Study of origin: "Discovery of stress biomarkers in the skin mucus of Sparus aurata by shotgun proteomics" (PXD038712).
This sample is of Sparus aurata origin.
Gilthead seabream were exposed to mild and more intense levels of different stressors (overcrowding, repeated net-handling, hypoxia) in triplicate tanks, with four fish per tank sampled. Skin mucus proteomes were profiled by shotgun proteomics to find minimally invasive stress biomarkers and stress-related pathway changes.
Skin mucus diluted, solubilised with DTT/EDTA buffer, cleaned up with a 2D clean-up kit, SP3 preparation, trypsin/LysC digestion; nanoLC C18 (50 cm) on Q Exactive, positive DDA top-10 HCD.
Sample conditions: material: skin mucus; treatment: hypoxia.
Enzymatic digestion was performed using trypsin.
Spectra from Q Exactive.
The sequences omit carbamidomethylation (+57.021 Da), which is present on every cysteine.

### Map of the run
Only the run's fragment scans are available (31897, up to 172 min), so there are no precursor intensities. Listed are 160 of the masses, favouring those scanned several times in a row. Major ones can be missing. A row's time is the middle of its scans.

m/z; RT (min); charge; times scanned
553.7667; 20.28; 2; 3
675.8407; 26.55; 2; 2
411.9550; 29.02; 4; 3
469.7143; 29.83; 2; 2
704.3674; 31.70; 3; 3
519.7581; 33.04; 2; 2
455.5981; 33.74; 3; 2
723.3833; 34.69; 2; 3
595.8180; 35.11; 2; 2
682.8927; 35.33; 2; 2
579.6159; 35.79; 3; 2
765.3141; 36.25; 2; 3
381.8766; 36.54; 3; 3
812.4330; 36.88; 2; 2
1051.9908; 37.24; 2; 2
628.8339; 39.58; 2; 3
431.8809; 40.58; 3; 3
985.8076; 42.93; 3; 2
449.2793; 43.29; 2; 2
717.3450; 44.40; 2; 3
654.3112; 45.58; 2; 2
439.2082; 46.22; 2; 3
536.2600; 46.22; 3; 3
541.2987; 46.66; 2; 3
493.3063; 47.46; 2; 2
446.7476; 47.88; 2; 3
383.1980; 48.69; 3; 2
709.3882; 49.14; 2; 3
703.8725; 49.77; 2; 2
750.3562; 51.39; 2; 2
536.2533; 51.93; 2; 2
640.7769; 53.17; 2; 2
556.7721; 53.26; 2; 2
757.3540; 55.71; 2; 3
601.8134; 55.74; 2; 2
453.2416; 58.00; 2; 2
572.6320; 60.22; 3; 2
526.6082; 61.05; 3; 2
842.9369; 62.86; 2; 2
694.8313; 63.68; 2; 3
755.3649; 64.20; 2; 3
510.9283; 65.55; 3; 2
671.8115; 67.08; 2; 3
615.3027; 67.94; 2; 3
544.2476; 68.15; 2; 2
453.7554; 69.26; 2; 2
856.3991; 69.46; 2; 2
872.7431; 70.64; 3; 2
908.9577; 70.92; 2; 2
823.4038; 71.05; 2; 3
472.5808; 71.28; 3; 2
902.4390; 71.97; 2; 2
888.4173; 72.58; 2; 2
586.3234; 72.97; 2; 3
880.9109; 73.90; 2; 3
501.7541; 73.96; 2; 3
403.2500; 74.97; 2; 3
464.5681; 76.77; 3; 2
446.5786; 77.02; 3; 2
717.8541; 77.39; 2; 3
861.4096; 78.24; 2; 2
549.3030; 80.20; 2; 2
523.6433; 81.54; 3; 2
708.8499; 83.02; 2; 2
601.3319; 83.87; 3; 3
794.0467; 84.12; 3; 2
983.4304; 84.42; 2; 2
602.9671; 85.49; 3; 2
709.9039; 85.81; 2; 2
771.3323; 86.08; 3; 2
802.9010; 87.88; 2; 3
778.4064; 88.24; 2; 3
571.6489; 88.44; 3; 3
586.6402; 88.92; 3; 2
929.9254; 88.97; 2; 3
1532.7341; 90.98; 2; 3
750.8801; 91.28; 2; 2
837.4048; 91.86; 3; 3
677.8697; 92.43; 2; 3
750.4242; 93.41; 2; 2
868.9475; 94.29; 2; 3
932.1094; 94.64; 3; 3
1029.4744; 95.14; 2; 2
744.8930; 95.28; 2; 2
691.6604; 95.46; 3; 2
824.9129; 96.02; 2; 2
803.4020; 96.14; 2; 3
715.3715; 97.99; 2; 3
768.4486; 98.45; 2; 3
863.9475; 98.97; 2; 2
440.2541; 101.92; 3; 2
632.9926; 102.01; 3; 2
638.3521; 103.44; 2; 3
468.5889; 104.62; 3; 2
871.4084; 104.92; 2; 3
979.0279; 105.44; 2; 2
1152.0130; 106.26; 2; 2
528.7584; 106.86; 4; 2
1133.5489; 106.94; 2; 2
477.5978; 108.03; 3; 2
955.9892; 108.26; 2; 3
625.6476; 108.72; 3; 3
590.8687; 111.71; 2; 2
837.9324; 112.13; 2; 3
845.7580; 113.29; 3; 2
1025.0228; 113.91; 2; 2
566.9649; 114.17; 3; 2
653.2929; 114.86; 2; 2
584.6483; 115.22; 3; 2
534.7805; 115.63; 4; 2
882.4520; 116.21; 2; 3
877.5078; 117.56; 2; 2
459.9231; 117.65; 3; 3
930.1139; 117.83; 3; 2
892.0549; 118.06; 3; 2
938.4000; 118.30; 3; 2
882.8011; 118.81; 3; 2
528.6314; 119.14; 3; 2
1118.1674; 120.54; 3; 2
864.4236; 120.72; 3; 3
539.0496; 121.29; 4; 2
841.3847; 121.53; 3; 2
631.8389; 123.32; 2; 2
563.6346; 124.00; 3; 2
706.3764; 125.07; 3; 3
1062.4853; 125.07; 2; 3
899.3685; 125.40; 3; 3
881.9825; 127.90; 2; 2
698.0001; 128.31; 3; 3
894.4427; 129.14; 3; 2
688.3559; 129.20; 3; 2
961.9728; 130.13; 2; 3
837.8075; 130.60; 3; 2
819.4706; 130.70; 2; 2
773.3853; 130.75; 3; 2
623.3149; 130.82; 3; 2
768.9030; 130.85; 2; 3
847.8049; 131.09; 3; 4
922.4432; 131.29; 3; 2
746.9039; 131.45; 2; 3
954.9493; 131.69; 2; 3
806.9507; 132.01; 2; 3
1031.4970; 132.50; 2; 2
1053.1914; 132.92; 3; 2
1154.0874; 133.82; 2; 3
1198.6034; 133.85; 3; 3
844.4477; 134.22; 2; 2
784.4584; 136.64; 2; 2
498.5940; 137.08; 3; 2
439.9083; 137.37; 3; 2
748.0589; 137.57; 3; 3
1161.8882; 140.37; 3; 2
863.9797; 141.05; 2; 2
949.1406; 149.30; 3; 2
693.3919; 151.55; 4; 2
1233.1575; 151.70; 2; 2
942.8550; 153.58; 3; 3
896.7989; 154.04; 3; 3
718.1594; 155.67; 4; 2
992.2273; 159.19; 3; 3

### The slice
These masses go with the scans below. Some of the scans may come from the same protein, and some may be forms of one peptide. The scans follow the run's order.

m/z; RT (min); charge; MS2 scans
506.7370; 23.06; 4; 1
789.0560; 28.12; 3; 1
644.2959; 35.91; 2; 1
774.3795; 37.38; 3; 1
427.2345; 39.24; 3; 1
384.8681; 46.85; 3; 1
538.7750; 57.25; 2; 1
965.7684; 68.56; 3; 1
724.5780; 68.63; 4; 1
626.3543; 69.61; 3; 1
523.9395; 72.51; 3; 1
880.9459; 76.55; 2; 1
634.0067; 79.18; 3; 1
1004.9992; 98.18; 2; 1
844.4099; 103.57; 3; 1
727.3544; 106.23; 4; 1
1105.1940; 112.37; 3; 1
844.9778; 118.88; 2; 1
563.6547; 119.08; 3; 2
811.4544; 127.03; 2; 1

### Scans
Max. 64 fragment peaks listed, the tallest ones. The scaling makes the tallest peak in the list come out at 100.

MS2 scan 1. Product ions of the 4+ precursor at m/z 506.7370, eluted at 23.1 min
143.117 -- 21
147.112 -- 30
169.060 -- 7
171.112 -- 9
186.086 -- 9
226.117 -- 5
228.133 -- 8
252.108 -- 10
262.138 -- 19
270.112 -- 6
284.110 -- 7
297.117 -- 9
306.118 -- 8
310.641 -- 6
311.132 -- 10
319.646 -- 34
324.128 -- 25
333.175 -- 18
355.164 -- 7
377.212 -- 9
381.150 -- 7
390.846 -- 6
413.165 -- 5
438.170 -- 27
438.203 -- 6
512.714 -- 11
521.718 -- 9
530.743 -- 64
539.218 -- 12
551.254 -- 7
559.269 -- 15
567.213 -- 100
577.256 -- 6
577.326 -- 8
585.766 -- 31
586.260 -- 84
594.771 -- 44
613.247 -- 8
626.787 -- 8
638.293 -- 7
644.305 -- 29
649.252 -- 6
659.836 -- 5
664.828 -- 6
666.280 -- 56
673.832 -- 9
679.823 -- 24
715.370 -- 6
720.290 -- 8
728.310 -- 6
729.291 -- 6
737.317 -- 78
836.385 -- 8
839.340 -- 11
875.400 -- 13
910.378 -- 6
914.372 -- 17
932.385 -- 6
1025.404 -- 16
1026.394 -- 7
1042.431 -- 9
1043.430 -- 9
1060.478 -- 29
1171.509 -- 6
Candidate peptides:
1. DAHNEVAVQGQCRPEADK - almost certain
Peak labels:
* 567.213 = b5
* 586.260 = y10-NH3(2+)
* 737.317 = b7
* 530.743 = y9(2+)
* 666.280 = b6
* 594.771 = y10(2+)
* 585.766 = y10-H2O(2+)
* 147.112 = y1
* 644.305 = y11(2+)
* 1060.478 = y9
* 438.170 = b4
* 324.128 = b3
* 679.823 = y12(2+)
* 143.117 = internal VA-CO
* 262.138 = y2
* 333.175 = y3
* 559.269 = y5
* 875.400 = y7
* 539.218 = a5
* 252.108 = internal HN
* 171.112 = internal VA
* 186.086 = internal QG
* 228.133 = internal VQ
* 836.385 = b8
* 720.290 = b7-NH3
* 306.118 = b3-H2O
* 169.060 = b2-H2O
* 381.150 = internal HNE
* 284.110 = b5(2+)
* 438.203 = y7(2+)
* 715.370 = y6
* 1171.509 = y10-NH3
* 649.252 = b6-NH3
* 413.165 = internal PEAD

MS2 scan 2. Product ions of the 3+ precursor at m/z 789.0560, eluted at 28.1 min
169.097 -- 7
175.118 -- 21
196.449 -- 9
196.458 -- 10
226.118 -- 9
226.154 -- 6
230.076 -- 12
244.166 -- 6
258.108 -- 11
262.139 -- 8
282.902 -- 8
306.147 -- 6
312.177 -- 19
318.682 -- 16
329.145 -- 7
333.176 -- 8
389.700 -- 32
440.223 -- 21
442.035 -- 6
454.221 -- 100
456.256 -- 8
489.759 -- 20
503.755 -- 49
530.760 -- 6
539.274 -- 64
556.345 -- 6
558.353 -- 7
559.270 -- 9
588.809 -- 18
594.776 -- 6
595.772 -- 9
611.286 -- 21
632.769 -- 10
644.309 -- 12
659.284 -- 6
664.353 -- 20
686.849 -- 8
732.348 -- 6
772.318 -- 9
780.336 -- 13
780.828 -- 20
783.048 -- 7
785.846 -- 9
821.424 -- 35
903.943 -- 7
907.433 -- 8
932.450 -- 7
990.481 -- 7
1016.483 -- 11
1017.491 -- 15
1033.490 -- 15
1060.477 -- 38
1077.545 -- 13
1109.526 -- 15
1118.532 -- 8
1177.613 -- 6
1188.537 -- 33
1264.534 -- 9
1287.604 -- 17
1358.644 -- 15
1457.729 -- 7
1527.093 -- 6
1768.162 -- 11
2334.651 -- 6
Candidate peptides:
1. AIRDAHNEVAVQGQCRPEADK picked at isotope +1 - almost certain
Peak labels:
* 454.221 = b8(2+)
* 539.274 = b10(2+)
* 503.755 = b9(2+)
* 1060.477 = y9
* 1188.537 = y10
* 389.700 = b7(2+)
* 664.353 = b6
* 588.809 = b11(2+)
* 1287.604 = y11
* 1109.526 = b20(2+)
* 1358.644 = y12
* 1077.545 = b10
* 644.309 = y11(2+)
* 1016.483 = b18(2+)
* 559.270 = y5
* 262.139 = y2
* 456.256 = b4
* 907.433 = b8
* 333.176 = y3
* 783.048 = precursor-NH3(3+)
* 1457.729 = y13
* 530.760 = b10-NH3(2+)
* 594.776 = y10(2+)

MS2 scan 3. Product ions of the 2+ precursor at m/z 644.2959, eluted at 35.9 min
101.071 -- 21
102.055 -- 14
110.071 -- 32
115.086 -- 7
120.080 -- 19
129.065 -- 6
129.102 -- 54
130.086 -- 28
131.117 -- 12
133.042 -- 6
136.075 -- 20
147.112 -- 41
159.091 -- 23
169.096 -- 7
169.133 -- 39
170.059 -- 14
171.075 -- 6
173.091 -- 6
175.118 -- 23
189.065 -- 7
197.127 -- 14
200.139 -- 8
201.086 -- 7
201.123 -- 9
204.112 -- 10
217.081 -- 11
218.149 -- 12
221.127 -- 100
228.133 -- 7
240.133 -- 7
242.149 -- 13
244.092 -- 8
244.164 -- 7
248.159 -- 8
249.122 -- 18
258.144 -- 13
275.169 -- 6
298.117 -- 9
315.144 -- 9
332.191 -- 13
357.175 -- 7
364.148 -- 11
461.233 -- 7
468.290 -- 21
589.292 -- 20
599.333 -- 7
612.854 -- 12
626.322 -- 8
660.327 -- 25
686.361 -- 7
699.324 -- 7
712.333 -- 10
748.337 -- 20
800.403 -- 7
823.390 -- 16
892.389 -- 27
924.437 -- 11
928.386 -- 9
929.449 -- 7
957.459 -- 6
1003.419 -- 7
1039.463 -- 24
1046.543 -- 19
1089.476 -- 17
Candidate peptides:
1. TFDTYAGAEGQK - almost certain
Peak labels:
* 221.127 = a2
* 129.102 = y1-H2O
* 147.112 = y1
* 130.086 = y1-NH3
* 660.327 = y7
* 1039.463 = y10
* 101.071 = imm Q
* 589.292 = y6
* 136.075 = imm Y
* 120.080 = imm F
* 249.122 = b2
* 823.390 = y8
* 102.055 = imm E
* 332.191 = y3
* 258.144 = y2-NH3
* 924.437 = y9
* 364.148 = b3
* 461.233 = y4
* 275.169 = y2

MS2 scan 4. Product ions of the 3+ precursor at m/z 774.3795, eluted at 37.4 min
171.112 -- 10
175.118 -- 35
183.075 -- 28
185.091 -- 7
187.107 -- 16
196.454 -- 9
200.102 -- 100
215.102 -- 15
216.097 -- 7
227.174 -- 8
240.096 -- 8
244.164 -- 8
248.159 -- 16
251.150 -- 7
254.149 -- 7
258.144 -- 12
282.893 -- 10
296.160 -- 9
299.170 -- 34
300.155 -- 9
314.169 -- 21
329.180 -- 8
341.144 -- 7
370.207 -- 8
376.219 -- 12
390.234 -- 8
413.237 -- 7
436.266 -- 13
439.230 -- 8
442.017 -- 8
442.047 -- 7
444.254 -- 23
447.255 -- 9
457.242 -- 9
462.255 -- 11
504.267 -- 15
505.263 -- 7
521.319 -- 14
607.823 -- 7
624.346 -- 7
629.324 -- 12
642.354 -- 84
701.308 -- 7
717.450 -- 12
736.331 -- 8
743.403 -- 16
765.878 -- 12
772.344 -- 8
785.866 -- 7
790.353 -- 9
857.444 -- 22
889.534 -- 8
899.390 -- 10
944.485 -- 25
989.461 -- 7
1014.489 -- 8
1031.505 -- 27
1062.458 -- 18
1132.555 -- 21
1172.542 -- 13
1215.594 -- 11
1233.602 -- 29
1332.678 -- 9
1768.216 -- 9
Candidate peptides:
1. AQVASASSSEAVTTSSNTPTPATR - almost certain
Peak labels:
* 200.102 = b2
* 642.354 = y6
* 175.118 = y1
* 299.170 = b3
* 1233.602 = y12
* 183.075 = b2-NH3
* 1031.505 = y10
* 444.254 = y4
* 857.444 = y8
* 1132.555 = y11
* 743.403 = y7
* 1172.542 = b13-NH3
* 258.144 = internal VAS
* 1215.594 = y12-H2O
* 171.112 = internal VA
* 457.242 = b5
* 296.160 = internal PTP
* 300.155 = internal EAV
* 1332.678 = y13
* 329.180 = internal VASA
* 772.344 = b9-NH3
* 439.230 = b5-H2O
* 370.207 = b4
* 1014.489 = y10-NH3
* 216.097 = internal NT
* 624.346 = y6-H2O
Probably mixed in: VDSGQYYCESVNK [z=2] - b2 215.102, y4 447.255, y6 736.331, y7 899.390, y8 1062.458

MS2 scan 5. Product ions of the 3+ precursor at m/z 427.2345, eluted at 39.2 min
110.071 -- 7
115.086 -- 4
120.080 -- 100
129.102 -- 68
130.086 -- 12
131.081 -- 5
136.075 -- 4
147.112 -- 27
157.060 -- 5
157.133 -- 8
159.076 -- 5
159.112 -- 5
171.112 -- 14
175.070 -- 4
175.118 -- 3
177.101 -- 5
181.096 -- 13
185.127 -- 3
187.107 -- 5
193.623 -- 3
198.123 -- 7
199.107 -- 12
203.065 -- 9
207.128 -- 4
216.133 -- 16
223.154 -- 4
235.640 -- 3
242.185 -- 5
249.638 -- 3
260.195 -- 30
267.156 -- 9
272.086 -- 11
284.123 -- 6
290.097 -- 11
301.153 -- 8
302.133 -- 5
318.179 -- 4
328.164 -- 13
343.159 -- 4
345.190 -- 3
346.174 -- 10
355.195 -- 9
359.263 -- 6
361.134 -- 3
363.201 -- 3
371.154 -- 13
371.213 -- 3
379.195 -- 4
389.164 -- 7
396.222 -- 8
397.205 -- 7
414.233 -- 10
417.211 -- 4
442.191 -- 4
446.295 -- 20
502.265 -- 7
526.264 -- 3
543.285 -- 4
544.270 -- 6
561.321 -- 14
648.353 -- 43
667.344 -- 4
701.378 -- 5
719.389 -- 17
Candidate peptides:
1. SKPTFASDSVLK - almost certain
Peak labels:
* 120.080 = imm F
* 129.102 = y1-H2O
* 648.353 = y6
* 260.195 = y2
* 147.112 = y1
* 446.295 = y4
* 719.389 = y7
* 216.133 = b2
* 561.321 = y5
* 328.164 = internal PTF-H2O
* 199.107 = b2-NH3
* 130.086 = y1-NH3
* 272.086 = internal SDS-H2O
* 290.097 = internal SDS
* 414.233 = b4
* 346.174 = internal PTF
* 203.065 = internal SD
* 396.222 = b4-H2O
* 397.205 = b4-NH3
* 198.123 = b2-H2O
* 389.164 = internal SDSV
* 284.123 = internal DSV-H2O
* 359.263 = y3
* 544.270 = b5-NH3
* 302.133 = internal DSV
* 131.081 = internal AS-CO
* 187.107 = internal SV
* 242.185 = y2-H2O
* 159.076 = internal AS
* 159.112 = internal SV-CO
* 701.378 = y7-H2O
* 175.070 = internal SD-CO
* 417.211 = internal PTFA
* 543.285 = b5-H2O
* 361.134 = internal ASDS

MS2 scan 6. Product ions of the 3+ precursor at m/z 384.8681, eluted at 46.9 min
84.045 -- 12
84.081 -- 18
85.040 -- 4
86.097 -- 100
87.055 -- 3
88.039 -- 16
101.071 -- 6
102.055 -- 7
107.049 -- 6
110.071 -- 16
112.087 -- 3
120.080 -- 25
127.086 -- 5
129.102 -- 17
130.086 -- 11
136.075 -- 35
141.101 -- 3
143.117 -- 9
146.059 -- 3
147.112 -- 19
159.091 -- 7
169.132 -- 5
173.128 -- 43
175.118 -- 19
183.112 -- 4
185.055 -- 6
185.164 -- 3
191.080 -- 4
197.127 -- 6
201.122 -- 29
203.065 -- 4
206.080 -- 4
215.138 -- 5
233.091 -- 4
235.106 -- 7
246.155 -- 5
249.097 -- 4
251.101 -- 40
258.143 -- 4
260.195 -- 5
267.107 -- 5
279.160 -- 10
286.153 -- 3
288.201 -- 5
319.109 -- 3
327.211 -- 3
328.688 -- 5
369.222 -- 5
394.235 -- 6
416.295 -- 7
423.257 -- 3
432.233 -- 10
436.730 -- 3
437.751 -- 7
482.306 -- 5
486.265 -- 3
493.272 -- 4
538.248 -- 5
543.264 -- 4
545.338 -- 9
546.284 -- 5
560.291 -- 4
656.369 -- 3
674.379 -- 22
Candidate peptides:
1. DYSLEEIRK - almost certain
Peak labels:
* 86.097 = imm L/I
* 173.128 = internal SL-CO
* 251.101 = a2
* 136.075 = imm Y
* 201.122 = internal SL
* 674.379 = y5
* 147.112 = y1
* 84.081 = imm K-NH3
* 129.102 = y1-H2O
* 88.039 = a1
* 84.045 = imm E-H2O
* 130.086 = y1-NH3
* 545.338 = y4
* 416.295 = y3
* 437.751 = y7(2+)
* 102.055 = imm E
* 394.235 = y6(2+)
* 328.688 = y5-H2O(2+)
* 183.112 = internal SL-H2O
* 656.369 = y5-H2O
* 112.087 = imm R-NH3

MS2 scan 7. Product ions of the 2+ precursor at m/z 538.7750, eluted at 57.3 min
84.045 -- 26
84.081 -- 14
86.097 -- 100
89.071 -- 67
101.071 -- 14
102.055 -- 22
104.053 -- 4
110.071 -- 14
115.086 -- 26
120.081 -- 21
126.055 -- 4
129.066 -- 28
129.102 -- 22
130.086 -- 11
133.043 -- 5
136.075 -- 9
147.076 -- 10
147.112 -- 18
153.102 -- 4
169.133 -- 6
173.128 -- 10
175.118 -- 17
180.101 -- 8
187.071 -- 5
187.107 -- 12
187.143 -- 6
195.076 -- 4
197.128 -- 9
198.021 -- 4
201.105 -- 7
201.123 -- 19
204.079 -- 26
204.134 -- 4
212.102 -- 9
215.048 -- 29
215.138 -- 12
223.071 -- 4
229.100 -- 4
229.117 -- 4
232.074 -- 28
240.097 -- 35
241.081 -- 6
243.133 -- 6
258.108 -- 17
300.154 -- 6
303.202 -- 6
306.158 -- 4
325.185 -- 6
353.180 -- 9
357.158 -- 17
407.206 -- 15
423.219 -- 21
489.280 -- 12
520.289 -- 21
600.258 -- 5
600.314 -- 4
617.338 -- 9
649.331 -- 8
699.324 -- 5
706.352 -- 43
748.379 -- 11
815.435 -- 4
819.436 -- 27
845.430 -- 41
Candidate peptides:
1. EQLGEITMR - almost certain
Peak labels:
* 86.097 = imm L/I
* 706.352 = y6
* 240.097 = b2-H2O
* 819.436 = y7
* 84.045 = imm E-H2O
* 102.055 = a1
* 520.289 = y4
* 258.108 = b2
* 175.118 = y1
* 407.206 = y3
* 101.071 = imm Q
* 353.180 = b3-H2O
* 649.331 = y5
* 241.081 = b2-NH3
* 300.154 = internal LGE
* 306.158 = y2
* 104.053 = imm M
Probably mixed in: ACPMQWGVK [z=2] - y1 147.112, b2 232.074, y3 303.202, y4 489.280, y5 617.338, y6 748.379, y7 845.430

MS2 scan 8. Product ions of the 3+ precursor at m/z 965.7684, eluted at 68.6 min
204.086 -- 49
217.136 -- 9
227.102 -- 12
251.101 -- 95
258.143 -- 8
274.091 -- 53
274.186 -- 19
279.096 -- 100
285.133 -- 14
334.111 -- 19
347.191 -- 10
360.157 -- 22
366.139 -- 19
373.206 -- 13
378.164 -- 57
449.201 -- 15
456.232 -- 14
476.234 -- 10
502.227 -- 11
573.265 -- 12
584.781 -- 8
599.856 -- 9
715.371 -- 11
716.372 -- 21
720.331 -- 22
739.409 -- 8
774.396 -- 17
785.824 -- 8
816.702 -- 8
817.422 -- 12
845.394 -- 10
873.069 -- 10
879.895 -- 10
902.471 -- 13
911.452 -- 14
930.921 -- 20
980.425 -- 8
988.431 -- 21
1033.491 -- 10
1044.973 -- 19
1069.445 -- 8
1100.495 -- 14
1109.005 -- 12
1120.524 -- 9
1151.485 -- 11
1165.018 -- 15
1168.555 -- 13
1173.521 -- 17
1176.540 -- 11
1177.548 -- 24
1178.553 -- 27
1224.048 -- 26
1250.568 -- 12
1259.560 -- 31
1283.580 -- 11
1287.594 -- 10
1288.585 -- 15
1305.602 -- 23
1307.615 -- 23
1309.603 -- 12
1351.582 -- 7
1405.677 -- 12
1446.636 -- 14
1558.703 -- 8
Candidate peptides:
1. DYVATEQLDGDNKYDAGEHGLQEAEK - almost certain
Peak labels:
* 279.096 = b2
* 251.101 = a2
* 378.164 = b3
* 1259.560 = y23(2+)
* 1224.048 = y22(2+)
* 360.157 = b3-H2O
* 988.431 = y18(2+)
* 930.921 = y17(2+)
* 1044.973 = y19(2+)
* 1173.521 = y21(2+)
* 774.396 = y7
* 449.201 = b4
* 1165.018 = y21-NH3(2+)
* 456.232 = y8(2+)
* 1446.636 = y13
* 1100.495 = y20-NH3(2+)
* 911.452 = y8
* 1168.555 = y11
* 1109.005 = y20(2+)
* 1250.568 = y23-H2O(2+)
* 1283.580 = y12
* 347.191 = y3
* 873.069 = y24(3+)
* 476.234 = y4
* 258.143 = y2-H2O
* 584.781 = y11(2+)

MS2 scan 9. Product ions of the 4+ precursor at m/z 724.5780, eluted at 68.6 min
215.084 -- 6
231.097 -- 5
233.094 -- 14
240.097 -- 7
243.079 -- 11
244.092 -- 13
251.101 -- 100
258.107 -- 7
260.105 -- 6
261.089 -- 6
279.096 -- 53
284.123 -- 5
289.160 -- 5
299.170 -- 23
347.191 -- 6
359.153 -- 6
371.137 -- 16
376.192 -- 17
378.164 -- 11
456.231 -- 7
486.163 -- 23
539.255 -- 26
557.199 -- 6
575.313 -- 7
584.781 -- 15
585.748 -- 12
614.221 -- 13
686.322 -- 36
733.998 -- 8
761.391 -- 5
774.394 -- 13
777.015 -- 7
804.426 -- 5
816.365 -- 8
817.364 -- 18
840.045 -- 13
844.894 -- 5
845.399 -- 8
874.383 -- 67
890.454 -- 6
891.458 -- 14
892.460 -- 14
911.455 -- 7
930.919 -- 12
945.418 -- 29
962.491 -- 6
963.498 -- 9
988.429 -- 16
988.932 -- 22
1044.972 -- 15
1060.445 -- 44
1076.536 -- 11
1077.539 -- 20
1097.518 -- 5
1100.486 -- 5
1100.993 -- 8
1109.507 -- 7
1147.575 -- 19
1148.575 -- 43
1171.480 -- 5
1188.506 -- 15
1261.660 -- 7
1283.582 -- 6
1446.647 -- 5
The same neutral mass as scan 8, in a different charge state and at about the same time. The peaks in common include scan 8's y8, y8(2+), y11(2+), y12, y13, y17(2+), y18(2+) and y19(2+).
Candidate peptides:
1. DYVATEQLDGDNKYDAGEHGLQEAEK - almost certain
Peak labels:
* 251.101 = a2
* 279.096 = b2
* 299.170 = internal GLQ
* 988.932 = y18(2+) M+1
* 988.429 = y18(2+)
* 1044.972 = y19(2+)
* 584.781 = y11(2+)
* 244.092 = internal DAG
* 774.394 = y7
* 840.045 = y23(3+)
* 930.919 = y17(2+)
* 378.164 = b3
* 816.365 = y22(3+)
* 845.399 = y15(2+) M+1
* 1100.993 = y20-NH3(2+) M+1
* 456.231 = y8(2+)
* 258.107 = internal AGE
* 240.097 = internal AGE-H2O
* 911.455 = y8
* 347.191 = y3
* 261.089 = b2-H2O
* 359.153 = internal TEQ
* 1283.582 = y12
* 844.894 = y15(2+)
* 1100.486 = y20-NH3(2+)
* 1446.647 = y13
* 1097.518 = y10

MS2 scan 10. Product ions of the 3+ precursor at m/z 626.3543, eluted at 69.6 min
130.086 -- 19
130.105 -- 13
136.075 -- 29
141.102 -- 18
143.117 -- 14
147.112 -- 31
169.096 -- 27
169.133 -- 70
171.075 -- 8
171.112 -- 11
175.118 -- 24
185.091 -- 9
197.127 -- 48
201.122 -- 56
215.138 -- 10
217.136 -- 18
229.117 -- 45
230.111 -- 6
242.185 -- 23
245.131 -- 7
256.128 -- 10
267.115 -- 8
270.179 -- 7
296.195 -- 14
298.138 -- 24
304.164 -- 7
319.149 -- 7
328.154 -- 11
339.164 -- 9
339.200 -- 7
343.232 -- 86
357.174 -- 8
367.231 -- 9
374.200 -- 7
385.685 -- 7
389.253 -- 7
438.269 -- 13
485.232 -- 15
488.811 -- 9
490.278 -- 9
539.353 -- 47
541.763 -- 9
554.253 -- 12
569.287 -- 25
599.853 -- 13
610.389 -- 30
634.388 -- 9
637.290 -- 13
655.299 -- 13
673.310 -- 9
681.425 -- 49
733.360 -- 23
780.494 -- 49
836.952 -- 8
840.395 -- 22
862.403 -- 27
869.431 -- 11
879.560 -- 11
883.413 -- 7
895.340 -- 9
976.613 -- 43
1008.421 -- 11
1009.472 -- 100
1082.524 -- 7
Candidate peptides:
1. VEPASTQSTPVVAAPVPVK - highly likely
Peak labels:
* 343.232 = y3
* 201.122 = a2
* 681.425 = y7
* 780.494 = y8
* 539.353 = y5
* 229.117 = b2
* 976.613 = y10
* 147.112 = y1
* 610.389 = y6
* 298.138 = internal EPA
* 130.086 = y1-NH3
* 485.232 = internal PASTQ
* 296.195 = internal PVV
* 438.269 = internal PVVAA
* 879.560 = y9
* 256.128 = internal PAS
* 367.231 = internal PVVA
* 488.811 = y10(2+)
* 357.174 = internal PAST
* 883.413 = b9-H2O
* 339.200 = internal VAAP
* 270.179 = y5(2+)

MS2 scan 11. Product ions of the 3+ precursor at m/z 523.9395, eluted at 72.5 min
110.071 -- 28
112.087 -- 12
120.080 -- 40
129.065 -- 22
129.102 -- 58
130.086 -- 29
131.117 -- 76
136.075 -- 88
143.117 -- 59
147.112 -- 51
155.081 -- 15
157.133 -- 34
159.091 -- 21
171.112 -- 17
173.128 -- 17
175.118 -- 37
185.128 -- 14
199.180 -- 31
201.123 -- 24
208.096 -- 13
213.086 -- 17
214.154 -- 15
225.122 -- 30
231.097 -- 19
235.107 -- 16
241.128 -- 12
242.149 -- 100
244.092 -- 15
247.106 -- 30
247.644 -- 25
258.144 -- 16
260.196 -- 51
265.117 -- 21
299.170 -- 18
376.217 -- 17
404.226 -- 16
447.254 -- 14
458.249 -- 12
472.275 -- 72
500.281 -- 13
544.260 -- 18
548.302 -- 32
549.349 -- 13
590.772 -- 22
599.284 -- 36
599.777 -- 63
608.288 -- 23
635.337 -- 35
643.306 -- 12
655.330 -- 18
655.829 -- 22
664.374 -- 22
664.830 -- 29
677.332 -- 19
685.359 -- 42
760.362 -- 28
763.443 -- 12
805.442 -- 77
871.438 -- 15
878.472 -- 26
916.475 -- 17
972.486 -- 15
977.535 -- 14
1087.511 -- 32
Candidate peptides:
1. AGIIQDTWHTATQK - almost certain
Peak labels:
* 242.149 = b3
* 599.777 = y10-NH3(2+)
* 129.102 = y1-H2O
* 147.112 = y1
* 685.359 = y6
* 599.284 = y10-H2O(2+)
* 1087.511 = y9
* 548.302 = y5
* 130.086 = y1-NH3
* 664.830 = y11(2+)
* 110.071 = imm H
* 608.288 = y10(2+)
* 129.065 = b2
* 655.829 = y11-H2O(2+)
* 159.091 = imm W
* 544.260 = y9(2+)
* 376.217 = y3
* 258.144 = y2-NH3
* 972.486 = y8
* 214.154 = a3
* 871.438 = y7
* 447.254 = y4

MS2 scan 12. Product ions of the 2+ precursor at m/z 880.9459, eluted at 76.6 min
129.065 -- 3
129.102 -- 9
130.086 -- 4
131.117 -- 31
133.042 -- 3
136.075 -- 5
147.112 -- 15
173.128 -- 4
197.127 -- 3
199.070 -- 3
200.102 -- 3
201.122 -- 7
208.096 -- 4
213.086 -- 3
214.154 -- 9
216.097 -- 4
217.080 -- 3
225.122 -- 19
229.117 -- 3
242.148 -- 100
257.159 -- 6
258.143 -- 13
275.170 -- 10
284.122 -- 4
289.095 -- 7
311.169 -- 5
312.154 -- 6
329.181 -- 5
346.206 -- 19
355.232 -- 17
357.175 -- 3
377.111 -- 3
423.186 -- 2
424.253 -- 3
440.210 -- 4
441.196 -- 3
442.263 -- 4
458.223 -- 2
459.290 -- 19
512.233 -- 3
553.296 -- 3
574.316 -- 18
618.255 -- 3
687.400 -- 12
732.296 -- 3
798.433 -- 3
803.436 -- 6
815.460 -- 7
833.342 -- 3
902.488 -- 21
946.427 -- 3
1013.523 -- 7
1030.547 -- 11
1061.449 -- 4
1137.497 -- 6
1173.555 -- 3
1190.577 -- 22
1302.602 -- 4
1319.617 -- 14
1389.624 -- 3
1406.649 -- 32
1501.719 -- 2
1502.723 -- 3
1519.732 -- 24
Candidate peptides:
1. LQLSECQSQLDLAQK - almost certain
Peak labels:
* 242.148 = b2
* 1406.649 = y12
* 1519.732 = y13
* 1190.577 = y10
* 902.488 = y8
* 346.206 = y3
* 459.290 = y4
* 225.122 = b2-NH3
* 574.316 = y5
* 355.232 = b3
* 147.112 = y1
* 1319.617 = y11
* 258.143 = y2-NH3
* 687.400 = y6
* 1030.547 = y9
* 275.170 = y2
* 214.154 = a2
* 129.102 = y1-H2O
* 815.460 = y7
* 1013.523 = y9-NH3
* 201.122 = internal LS
* 289.095 = internal CQ
* 257.159 = y2-H2O
* 329.181 = y3-NH3
* 130.086 = y1-NH3
* 216.097 = internal QS
* 1302.602 = b11
* 173.128 = internal LS-CO
* 442.263 = b4
* 200.102 = internal AQ
* 217.080 = internal SE
* 1502.723 = y13-H2O M+1
* 229.117 = internal LD
* 1389.624 = y12-NH3
* 1173.555 = y10-NH3
* 424.253 = b4-H2O
* 133.042 = imm C(cam)
* 798.433 = y7-NH3
* 357.175 = internal QLD
* 946.427 = b8
* 199.070 = internal SE-H2O
* 553.296 = b5-H2O
* 377.111 = internal SEC
* 458.223 = internal QLSE
* 1501.719 = y13-H2O

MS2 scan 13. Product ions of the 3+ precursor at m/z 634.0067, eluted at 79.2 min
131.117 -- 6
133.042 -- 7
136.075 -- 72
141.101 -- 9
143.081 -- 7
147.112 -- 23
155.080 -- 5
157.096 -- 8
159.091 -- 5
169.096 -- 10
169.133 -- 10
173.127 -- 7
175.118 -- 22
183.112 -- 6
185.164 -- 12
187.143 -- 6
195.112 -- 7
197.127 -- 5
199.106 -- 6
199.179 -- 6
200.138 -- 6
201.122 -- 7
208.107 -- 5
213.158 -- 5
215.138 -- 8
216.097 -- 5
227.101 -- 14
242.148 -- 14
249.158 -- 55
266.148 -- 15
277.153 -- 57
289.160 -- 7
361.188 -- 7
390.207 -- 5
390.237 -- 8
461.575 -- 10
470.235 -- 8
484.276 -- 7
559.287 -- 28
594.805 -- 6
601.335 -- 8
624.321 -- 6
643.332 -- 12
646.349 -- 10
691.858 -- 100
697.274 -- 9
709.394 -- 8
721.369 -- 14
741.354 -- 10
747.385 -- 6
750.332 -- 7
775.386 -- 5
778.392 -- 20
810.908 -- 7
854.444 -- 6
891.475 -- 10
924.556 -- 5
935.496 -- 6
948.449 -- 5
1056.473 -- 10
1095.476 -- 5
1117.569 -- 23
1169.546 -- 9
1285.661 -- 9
Candidate peptides:
1. LYIQPPAPELGPPHSQR - almost certain
Peak labels:
* 691.858 = y13(2+)
* 136.075 = imm Y
* 277.153 = b2
* 249.158 = a2
* 559.287 = y10(2+)
* 1117.569 = y10
* 175.118 = y1
* 778.392 = y7
* 266.148 = internal PPA
* 721.369 = y6
* 227.101 = internal PE
* 242.148 = internal IQ
* 643.332 = y12(2+)
* 891.475 = y8
* 169.096 = internal PA
* 1285.661 = y12
* 141.101 = internal PA-CO
* 390.237 = b3
* 361.188 = y6(2+)
* 195.112 = internal PP
* 199.106 = internal PE-CO
* 747.385 = b14-NH3(2+)
* 624.321 = y5
* 594.805 = y11(2+)
* 854.444 = b16-H2O(2+)
* 390.207 = y3
* 216.097 = internal SQ
* 155.080 = internal GP

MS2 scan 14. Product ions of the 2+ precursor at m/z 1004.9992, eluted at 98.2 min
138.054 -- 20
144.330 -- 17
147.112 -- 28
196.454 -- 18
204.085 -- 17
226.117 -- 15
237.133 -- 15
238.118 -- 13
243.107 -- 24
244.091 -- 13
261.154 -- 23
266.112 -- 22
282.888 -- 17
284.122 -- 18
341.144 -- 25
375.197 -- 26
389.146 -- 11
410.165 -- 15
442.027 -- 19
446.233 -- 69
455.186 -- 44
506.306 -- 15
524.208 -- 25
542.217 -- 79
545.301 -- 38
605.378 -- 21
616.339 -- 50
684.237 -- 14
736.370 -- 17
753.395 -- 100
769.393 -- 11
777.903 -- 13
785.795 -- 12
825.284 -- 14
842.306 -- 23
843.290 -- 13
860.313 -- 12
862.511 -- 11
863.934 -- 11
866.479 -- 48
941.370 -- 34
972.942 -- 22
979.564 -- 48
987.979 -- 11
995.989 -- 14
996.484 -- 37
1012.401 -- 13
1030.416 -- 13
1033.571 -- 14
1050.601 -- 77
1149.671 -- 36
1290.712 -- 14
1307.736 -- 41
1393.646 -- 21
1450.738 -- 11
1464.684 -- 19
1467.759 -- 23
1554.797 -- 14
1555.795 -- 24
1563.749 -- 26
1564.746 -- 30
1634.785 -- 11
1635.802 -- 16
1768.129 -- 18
Candidate peptides:
1. [-17.0265]-QTAGNSCGTVALLHAVANNK - almost certain
Peak labels:
* 753.395 = y7
* 542.217 = b6
* 1050.601 = y10
* 446.233 = y4
* 616.339 = y6
* 866.479 = y8
* 979.564 = y9
* 455.186 = b5
* 1307.736 = y13
* 545.301 = y5
* 996.484 = precursor-NH3(2+)
* 1149.671 = y11
* 941.370 = b10-H2O
* 1564.746 = b16 M+1
* 147.112 = y1
* 1563.749 = b16
* 375.197 = y3
* 524.208 = b6-H2O
* 341.144 = b4
* 1555.795 = y15 M+1
* 243.107 = internal AGN
* 261.154 = y2
* 1467.759 = y14
* 842.306 = b9-H2O
* 266.112 = b3-H2O
* 1393.646 = b14
* 1464.684 = b15
* 284.122 = b3
* 736.370 = y7-NH3
* 1635.802 = b17 M+1
* 1554.797 = y15
* 1033.571 = y10-NH3
* 684.237 = b7-H2O
* 1290.712 = y13-NH3
* 995.989 = precursor-H2O(2+)
* 843.290 = b9-NH3
* 1030.416 = b11
* 777.903 = y15(2+)
* 1012.401 = b11-H2O
* 860.313 = b9
* 1450.738 = y14-NH3
* 769.393 = y15-NH3(2+)
* 1634.785 = b17

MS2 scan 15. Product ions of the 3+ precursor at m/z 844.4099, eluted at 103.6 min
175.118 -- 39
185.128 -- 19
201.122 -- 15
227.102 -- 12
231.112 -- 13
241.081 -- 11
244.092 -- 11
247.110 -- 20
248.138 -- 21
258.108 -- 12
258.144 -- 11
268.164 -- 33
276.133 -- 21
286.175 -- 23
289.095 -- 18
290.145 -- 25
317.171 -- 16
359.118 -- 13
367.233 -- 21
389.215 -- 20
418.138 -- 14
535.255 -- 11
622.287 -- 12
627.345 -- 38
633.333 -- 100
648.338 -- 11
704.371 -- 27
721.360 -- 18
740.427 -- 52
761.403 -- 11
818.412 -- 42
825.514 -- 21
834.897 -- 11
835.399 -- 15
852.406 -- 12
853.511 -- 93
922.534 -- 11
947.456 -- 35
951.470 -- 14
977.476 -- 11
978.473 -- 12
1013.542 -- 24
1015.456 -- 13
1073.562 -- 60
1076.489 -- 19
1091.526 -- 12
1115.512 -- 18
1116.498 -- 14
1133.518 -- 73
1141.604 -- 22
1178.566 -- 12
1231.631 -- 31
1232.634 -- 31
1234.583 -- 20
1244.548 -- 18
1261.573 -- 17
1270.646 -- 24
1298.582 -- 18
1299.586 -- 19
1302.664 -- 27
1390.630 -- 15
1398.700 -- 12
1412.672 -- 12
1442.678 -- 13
Candidate peptides:
1. LREVELLCQEQGEENAPFVDR - almost certain
Peak labels:
* 633.333 = y5
* 853.511 = b7
* 1133.518 = y10
* 740.427 = b6
* 818.412 = y7
* 175.118 = y1
* 627.345 = b5
* 947.456 = y8
* 704.371 = y6
* 290.145 = y2
* 1013.542 = b8
* 1270.646 = b10
* 1141.604 = b9
* 825.514 = a7
* 389.215 = y3
* 1076.489 = y9
* 289.095 = internal CQ
* 1115.512 = y10-H2O
* 1244.548 = y11-NH3
* 1261.573 = y11
* 317.171 = y5(2+)
* 1390.630 = y12
* 1116.498 = y10-NH3
* 418.138 = internal CQE
* 1398.700 = b11
* 622.287 = y11-H2O(2+)
* 258.108 = internal QE
* 244.092 = internal EN
Probably mixed in: AITVAGTPQSIIECVK [z=2] - b2 185.128, b3 286.175, y4 535.255, y5 648.338, y9 1073.562, y11 1231.631, y12 1302.664

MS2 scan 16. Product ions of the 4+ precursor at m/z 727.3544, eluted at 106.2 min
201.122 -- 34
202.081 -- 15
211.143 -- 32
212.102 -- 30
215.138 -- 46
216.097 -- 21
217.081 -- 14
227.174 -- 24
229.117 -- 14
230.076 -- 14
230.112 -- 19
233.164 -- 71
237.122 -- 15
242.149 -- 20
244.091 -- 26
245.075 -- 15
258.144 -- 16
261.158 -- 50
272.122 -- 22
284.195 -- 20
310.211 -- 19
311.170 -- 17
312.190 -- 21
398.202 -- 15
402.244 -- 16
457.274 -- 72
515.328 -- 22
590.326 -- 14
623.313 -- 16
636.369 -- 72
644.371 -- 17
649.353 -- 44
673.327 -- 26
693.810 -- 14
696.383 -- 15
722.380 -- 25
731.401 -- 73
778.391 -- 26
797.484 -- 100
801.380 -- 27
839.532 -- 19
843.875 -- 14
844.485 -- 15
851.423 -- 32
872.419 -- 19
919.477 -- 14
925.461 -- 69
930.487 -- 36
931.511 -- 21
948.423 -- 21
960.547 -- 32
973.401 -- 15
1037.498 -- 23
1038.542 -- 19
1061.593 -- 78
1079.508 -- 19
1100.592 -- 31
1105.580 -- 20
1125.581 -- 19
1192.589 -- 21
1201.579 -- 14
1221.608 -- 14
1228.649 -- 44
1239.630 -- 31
Candidate peptides:
1. SRNDSLQATLDQTQQDSSSLSELQVR - highly likely
Peak labels:
* 731.401 = y6
* 801.380 = b7
* 673.327 = b6
* 515.328 = y4
* 931.511 = y8
* 1105.580 = y10
* 872.419 = b8
* 1079.508 = b20-H2O(2+)
* 644.371 = y5
* 402.244 = y3
* 844.485 = y7
* 1201.579 = b11

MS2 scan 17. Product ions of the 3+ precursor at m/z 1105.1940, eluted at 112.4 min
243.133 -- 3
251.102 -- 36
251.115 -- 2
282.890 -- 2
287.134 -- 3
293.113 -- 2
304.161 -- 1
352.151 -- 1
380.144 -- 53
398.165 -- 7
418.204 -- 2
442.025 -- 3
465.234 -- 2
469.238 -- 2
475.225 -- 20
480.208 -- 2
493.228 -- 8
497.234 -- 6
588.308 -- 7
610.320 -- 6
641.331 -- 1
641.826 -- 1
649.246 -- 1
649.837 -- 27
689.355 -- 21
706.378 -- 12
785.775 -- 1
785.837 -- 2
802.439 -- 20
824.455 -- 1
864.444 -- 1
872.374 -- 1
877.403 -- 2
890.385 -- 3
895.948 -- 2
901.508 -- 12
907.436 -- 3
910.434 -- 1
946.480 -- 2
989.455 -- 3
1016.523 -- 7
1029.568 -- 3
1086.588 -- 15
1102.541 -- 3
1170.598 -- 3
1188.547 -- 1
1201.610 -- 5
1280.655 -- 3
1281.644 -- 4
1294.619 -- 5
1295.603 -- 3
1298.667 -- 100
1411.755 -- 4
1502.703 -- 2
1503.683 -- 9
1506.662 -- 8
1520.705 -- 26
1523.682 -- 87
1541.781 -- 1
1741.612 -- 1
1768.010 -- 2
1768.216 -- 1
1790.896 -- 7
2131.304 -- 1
Candidate peptides: unidentified

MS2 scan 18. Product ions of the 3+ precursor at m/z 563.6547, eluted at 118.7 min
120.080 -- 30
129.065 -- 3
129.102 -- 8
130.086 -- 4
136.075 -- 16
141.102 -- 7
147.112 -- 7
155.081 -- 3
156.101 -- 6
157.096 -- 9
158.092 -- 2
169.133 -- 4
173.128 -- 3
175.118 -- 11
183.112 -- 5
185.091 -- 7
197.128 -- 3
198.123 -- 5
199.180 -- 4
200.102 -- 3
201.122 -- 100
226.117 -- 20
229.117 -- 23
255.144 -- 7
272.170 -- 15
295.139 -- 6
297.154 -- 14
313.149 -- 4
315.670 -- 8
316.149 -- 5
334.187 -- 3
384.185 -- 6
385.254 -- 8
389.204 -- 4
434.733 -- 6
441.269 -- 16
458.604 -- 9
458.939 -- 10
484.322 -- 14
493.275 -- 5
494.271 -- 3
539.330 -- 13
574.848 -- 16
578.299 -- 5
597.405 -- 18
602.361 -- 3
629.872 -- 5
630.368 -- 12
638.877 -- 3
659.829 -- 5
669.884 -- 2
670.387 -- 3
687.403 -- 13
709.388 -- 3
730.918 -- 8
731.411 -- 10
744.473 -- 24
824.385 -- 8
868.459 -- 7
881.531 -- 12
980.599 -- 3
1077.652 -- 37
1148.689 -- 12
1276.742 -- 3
Candidate peptides:
1. DISPQAPVHFLVIPR - almost certain
Peak labels:
* 201.122 = a2
* 1077.652 = y9
* 120.080 = imm F
* 744.473 = y6
* 229.117 = b2
* 226.117 = internal PQ
* 597.405 = y5
* 441.269 = y7(2+)
* 574.848 = y10(2+)
* 272.170 = y2
* 484.322 = y4
* 297.154 = internal PQA
* 539.330 = y9(2+)
* 687.403 = y12(2+)
* 630.368 = y11-NH3(2+)
* 881.531 = y7
* 1148.689 = y10
* 175.118 = y1
* 458.939 = y12(3+) M+1
* 458.604 = y12(3+)
* 157.096 = internal SP-CO
* 385.254 = y3
* 730.918 = y13(2+)
* 255.144 = y2-NH3
* 185.091 = internal SP
* 384.185 = internal SPQA
* 295.139 = internal SPQ-H2O
* 316.149 = b3
* 493.275 = internal PQAPV
* 198.123 = internal PQ-CO
* 313.149 = internal SPQ
* 169.133 = internal PV-CO
* 709.388 = b13(2+)
* 334.187 = internal PVH
* 197.128 = internal PV
* 980.599 = y8
* 638.877 = y11(2+)
* 200.102 = internal QA
* 1276.742 = y11
* 158.092 = y1-NH3

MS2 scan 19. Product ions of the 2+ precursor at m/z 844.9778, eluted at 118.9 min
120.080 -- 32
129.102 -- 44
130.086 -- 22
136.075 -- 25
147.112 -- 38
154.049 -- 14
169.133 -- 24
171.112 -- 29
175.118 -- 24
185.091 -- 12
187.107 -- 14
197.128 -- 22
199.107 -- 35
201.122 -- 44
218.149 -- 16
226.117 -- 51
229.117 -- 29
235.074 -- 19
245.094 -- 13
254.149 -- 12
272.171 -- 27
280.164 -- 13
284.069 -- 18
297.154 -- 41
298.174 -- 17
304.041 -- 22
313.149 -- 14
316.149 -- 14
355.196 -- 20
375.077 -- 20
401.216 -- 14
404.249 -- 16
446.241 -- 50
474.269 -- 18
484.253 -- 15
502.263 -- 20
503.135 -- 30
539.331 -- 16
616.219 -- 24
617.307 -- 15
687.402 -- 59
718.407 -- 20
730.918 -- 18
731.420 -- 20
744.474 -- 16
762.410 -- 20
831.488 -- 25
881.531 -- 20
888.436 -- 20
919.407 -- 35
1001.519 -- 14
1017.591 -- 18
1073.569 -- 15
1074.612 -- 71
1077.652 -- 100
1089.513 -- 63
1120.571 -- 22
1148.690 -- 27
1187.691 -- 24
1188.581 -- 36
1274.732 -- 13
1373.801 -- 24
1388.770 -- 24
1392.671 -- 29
Same neutral mass as scan 18, at another charge and at about the same time. Recurring here: that scan's y2, y6, y7, y9, y9(2+), y10, y12(2+) and y13(2+).
Candidate peptides:
1. DISPQAPVHFLVIPR - almost certain
Peak labels:
* 1077.652 = y9
* 687.402 = y12(2+)
* 201.122 = a2
* 297.154 = internal PQA
* 120.080 = imm F
* 229.117 = b2
* 272.171 = y2
* 1148.690 = y10
* 175.118 = y1
* 1373.801 = y12
* 731.420 = y13(2+) M+1
* 881.531 = y7
* 730.918 = y13(2+)
* 539.331 = y9(2+)
* 744.474 = y6
* 313.149 = internal SPQ
* 316.149 = b3
Probably mixed in: TPVGFVGLGNMGNPMAK [z=2] - y1 147.112, b2 199.107, y2 218.149, b3 298.174, b4 355.196, y4 446.241, b5 502.263, y6 617.307, y9 919.407, y11 1089.513, y12 1188.581, y14 1392.671

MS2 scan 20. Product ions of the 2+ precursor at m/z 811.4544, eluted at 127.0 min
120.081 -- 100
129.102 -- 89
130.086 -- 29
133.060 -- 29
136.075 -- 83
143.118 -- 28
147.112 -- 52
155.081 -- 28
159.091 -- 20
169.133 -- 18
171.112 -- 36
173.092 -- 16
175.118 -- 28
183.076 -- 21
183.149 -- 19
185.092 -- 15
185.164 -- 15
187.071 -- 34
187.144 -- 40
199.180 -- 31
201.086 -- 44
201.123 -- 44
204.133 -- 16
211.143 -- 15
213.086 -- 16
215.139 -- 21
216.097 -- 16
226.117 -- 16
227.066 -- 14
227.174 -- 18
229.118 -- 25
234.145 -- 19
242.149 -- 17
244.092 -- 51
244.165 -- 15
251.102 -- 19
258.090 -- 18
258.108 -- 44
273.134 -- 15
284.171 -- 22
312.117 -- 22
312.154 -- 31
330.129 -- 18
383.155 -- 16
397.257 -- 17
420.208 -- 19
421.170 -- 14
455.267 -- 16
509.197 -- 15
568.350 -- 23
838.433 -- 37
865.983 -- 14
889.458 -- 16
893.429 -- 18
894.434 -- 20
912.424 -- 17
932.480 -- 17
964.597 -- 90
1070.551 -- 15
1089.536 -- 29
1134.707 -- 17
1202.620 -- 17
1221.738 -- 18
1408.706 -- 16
Candidate peptides:
1. EAEASGLPIMLIIHK - almost certain
Peak labels:
* 964.597 = y8
* 129.102 = y1-H2O
* 147.112 = y1
* 201.086 = b2
* 130.086 = y1-NH3
* 568.350 = internal PIMLI
* 284.171 = y2
* 312.117 = b3-H2O
* 183.076 = b2-H2O
* 330.129 = b3
* 1221.738 = y11
* 397.257 = y3
* 1134.707 = y10
* 455.267 = internal LPIM
* 216.097 = internal ASG
* 173.092 = a2
* 383.155 = b4-H2O

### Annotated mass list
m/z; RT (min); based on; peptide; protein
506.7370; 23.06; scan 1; DAHNEVAVQGQCRPEADK; UCHL1
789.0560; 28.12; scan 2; AIRDAHNEVAVQGQCRPEADK picked at isotope +1; UCHL1
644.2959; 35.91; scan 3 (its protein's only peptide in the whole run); TFDTYAGAEGQK; S100P (rests on one peptide)
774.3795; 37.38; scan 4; AQVASASSSEAVTTSSNTPTPATR; a variant or close relative of TPR
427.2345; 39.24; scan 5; SKPTFASDSVLK; UCHL1
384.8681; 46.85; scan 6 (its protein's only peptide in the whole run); DYSLEEIRK; nampt2 (rests on one peptide)
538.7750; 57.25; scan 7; EQLGEITMR; RRBP1
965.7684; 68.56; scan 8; DYVATEQLDGDNKYDAGEHGLQEAEK; USP7
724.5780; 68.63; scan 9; DYVATEQLDGDNKYDAGEHGLQEAEK; USP7
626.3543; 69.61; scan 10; VEPASTQSTPVVAAPVPVK; RRBP1
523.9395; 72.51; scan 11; AGIIQDTWHTATQK; RRBP1
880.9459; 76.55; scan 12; LQLSECQSQLDLAQK; RRBP1
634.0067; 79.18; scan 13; LYIQPPAPELGPPHSQR; TPR
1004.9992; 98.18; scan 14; [-17.0265]-QTAGNSCGTVALLHAVANNK; UCHL1
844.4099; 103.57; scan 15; LREVELLCQEQGEENAPFVDR; MAPRE2
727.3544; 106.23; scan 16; SRNDSLQATLDQTQQDSSSLSELQVR; RRBP1
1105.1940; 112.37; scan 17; no label; -
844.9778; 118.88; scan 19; DISPQAPVHFLVIPR; HINT2
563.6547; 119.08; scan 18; DISPQAPVHFLVIPR; HINT2
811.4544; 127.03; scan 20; EAEASGLPIMLIIHK; TXNDC12

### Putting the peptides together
- Scans 1, 2, 5 and 14: 4 peptides of Ubiquitin carboxyl-terminal hydrolase (UCHL1, A0A671YXK2). These scans cover residues 81-112 and 135-155 of its 220 residues.
- Scans 4 and 13: 2 peptides of Translocated promoter region, nuclear basket protein (TPR, A0A671VJL2) or of its close relatives.
- Scans 7, 10, 11, 12 and 16: 5 peptides of Ribosome binding protein 1a (RRBP1, A0A671YV38). These scans cover residues 166-184, 343-356, 561-586, 920-934 and 948-956 of its 1092 residues.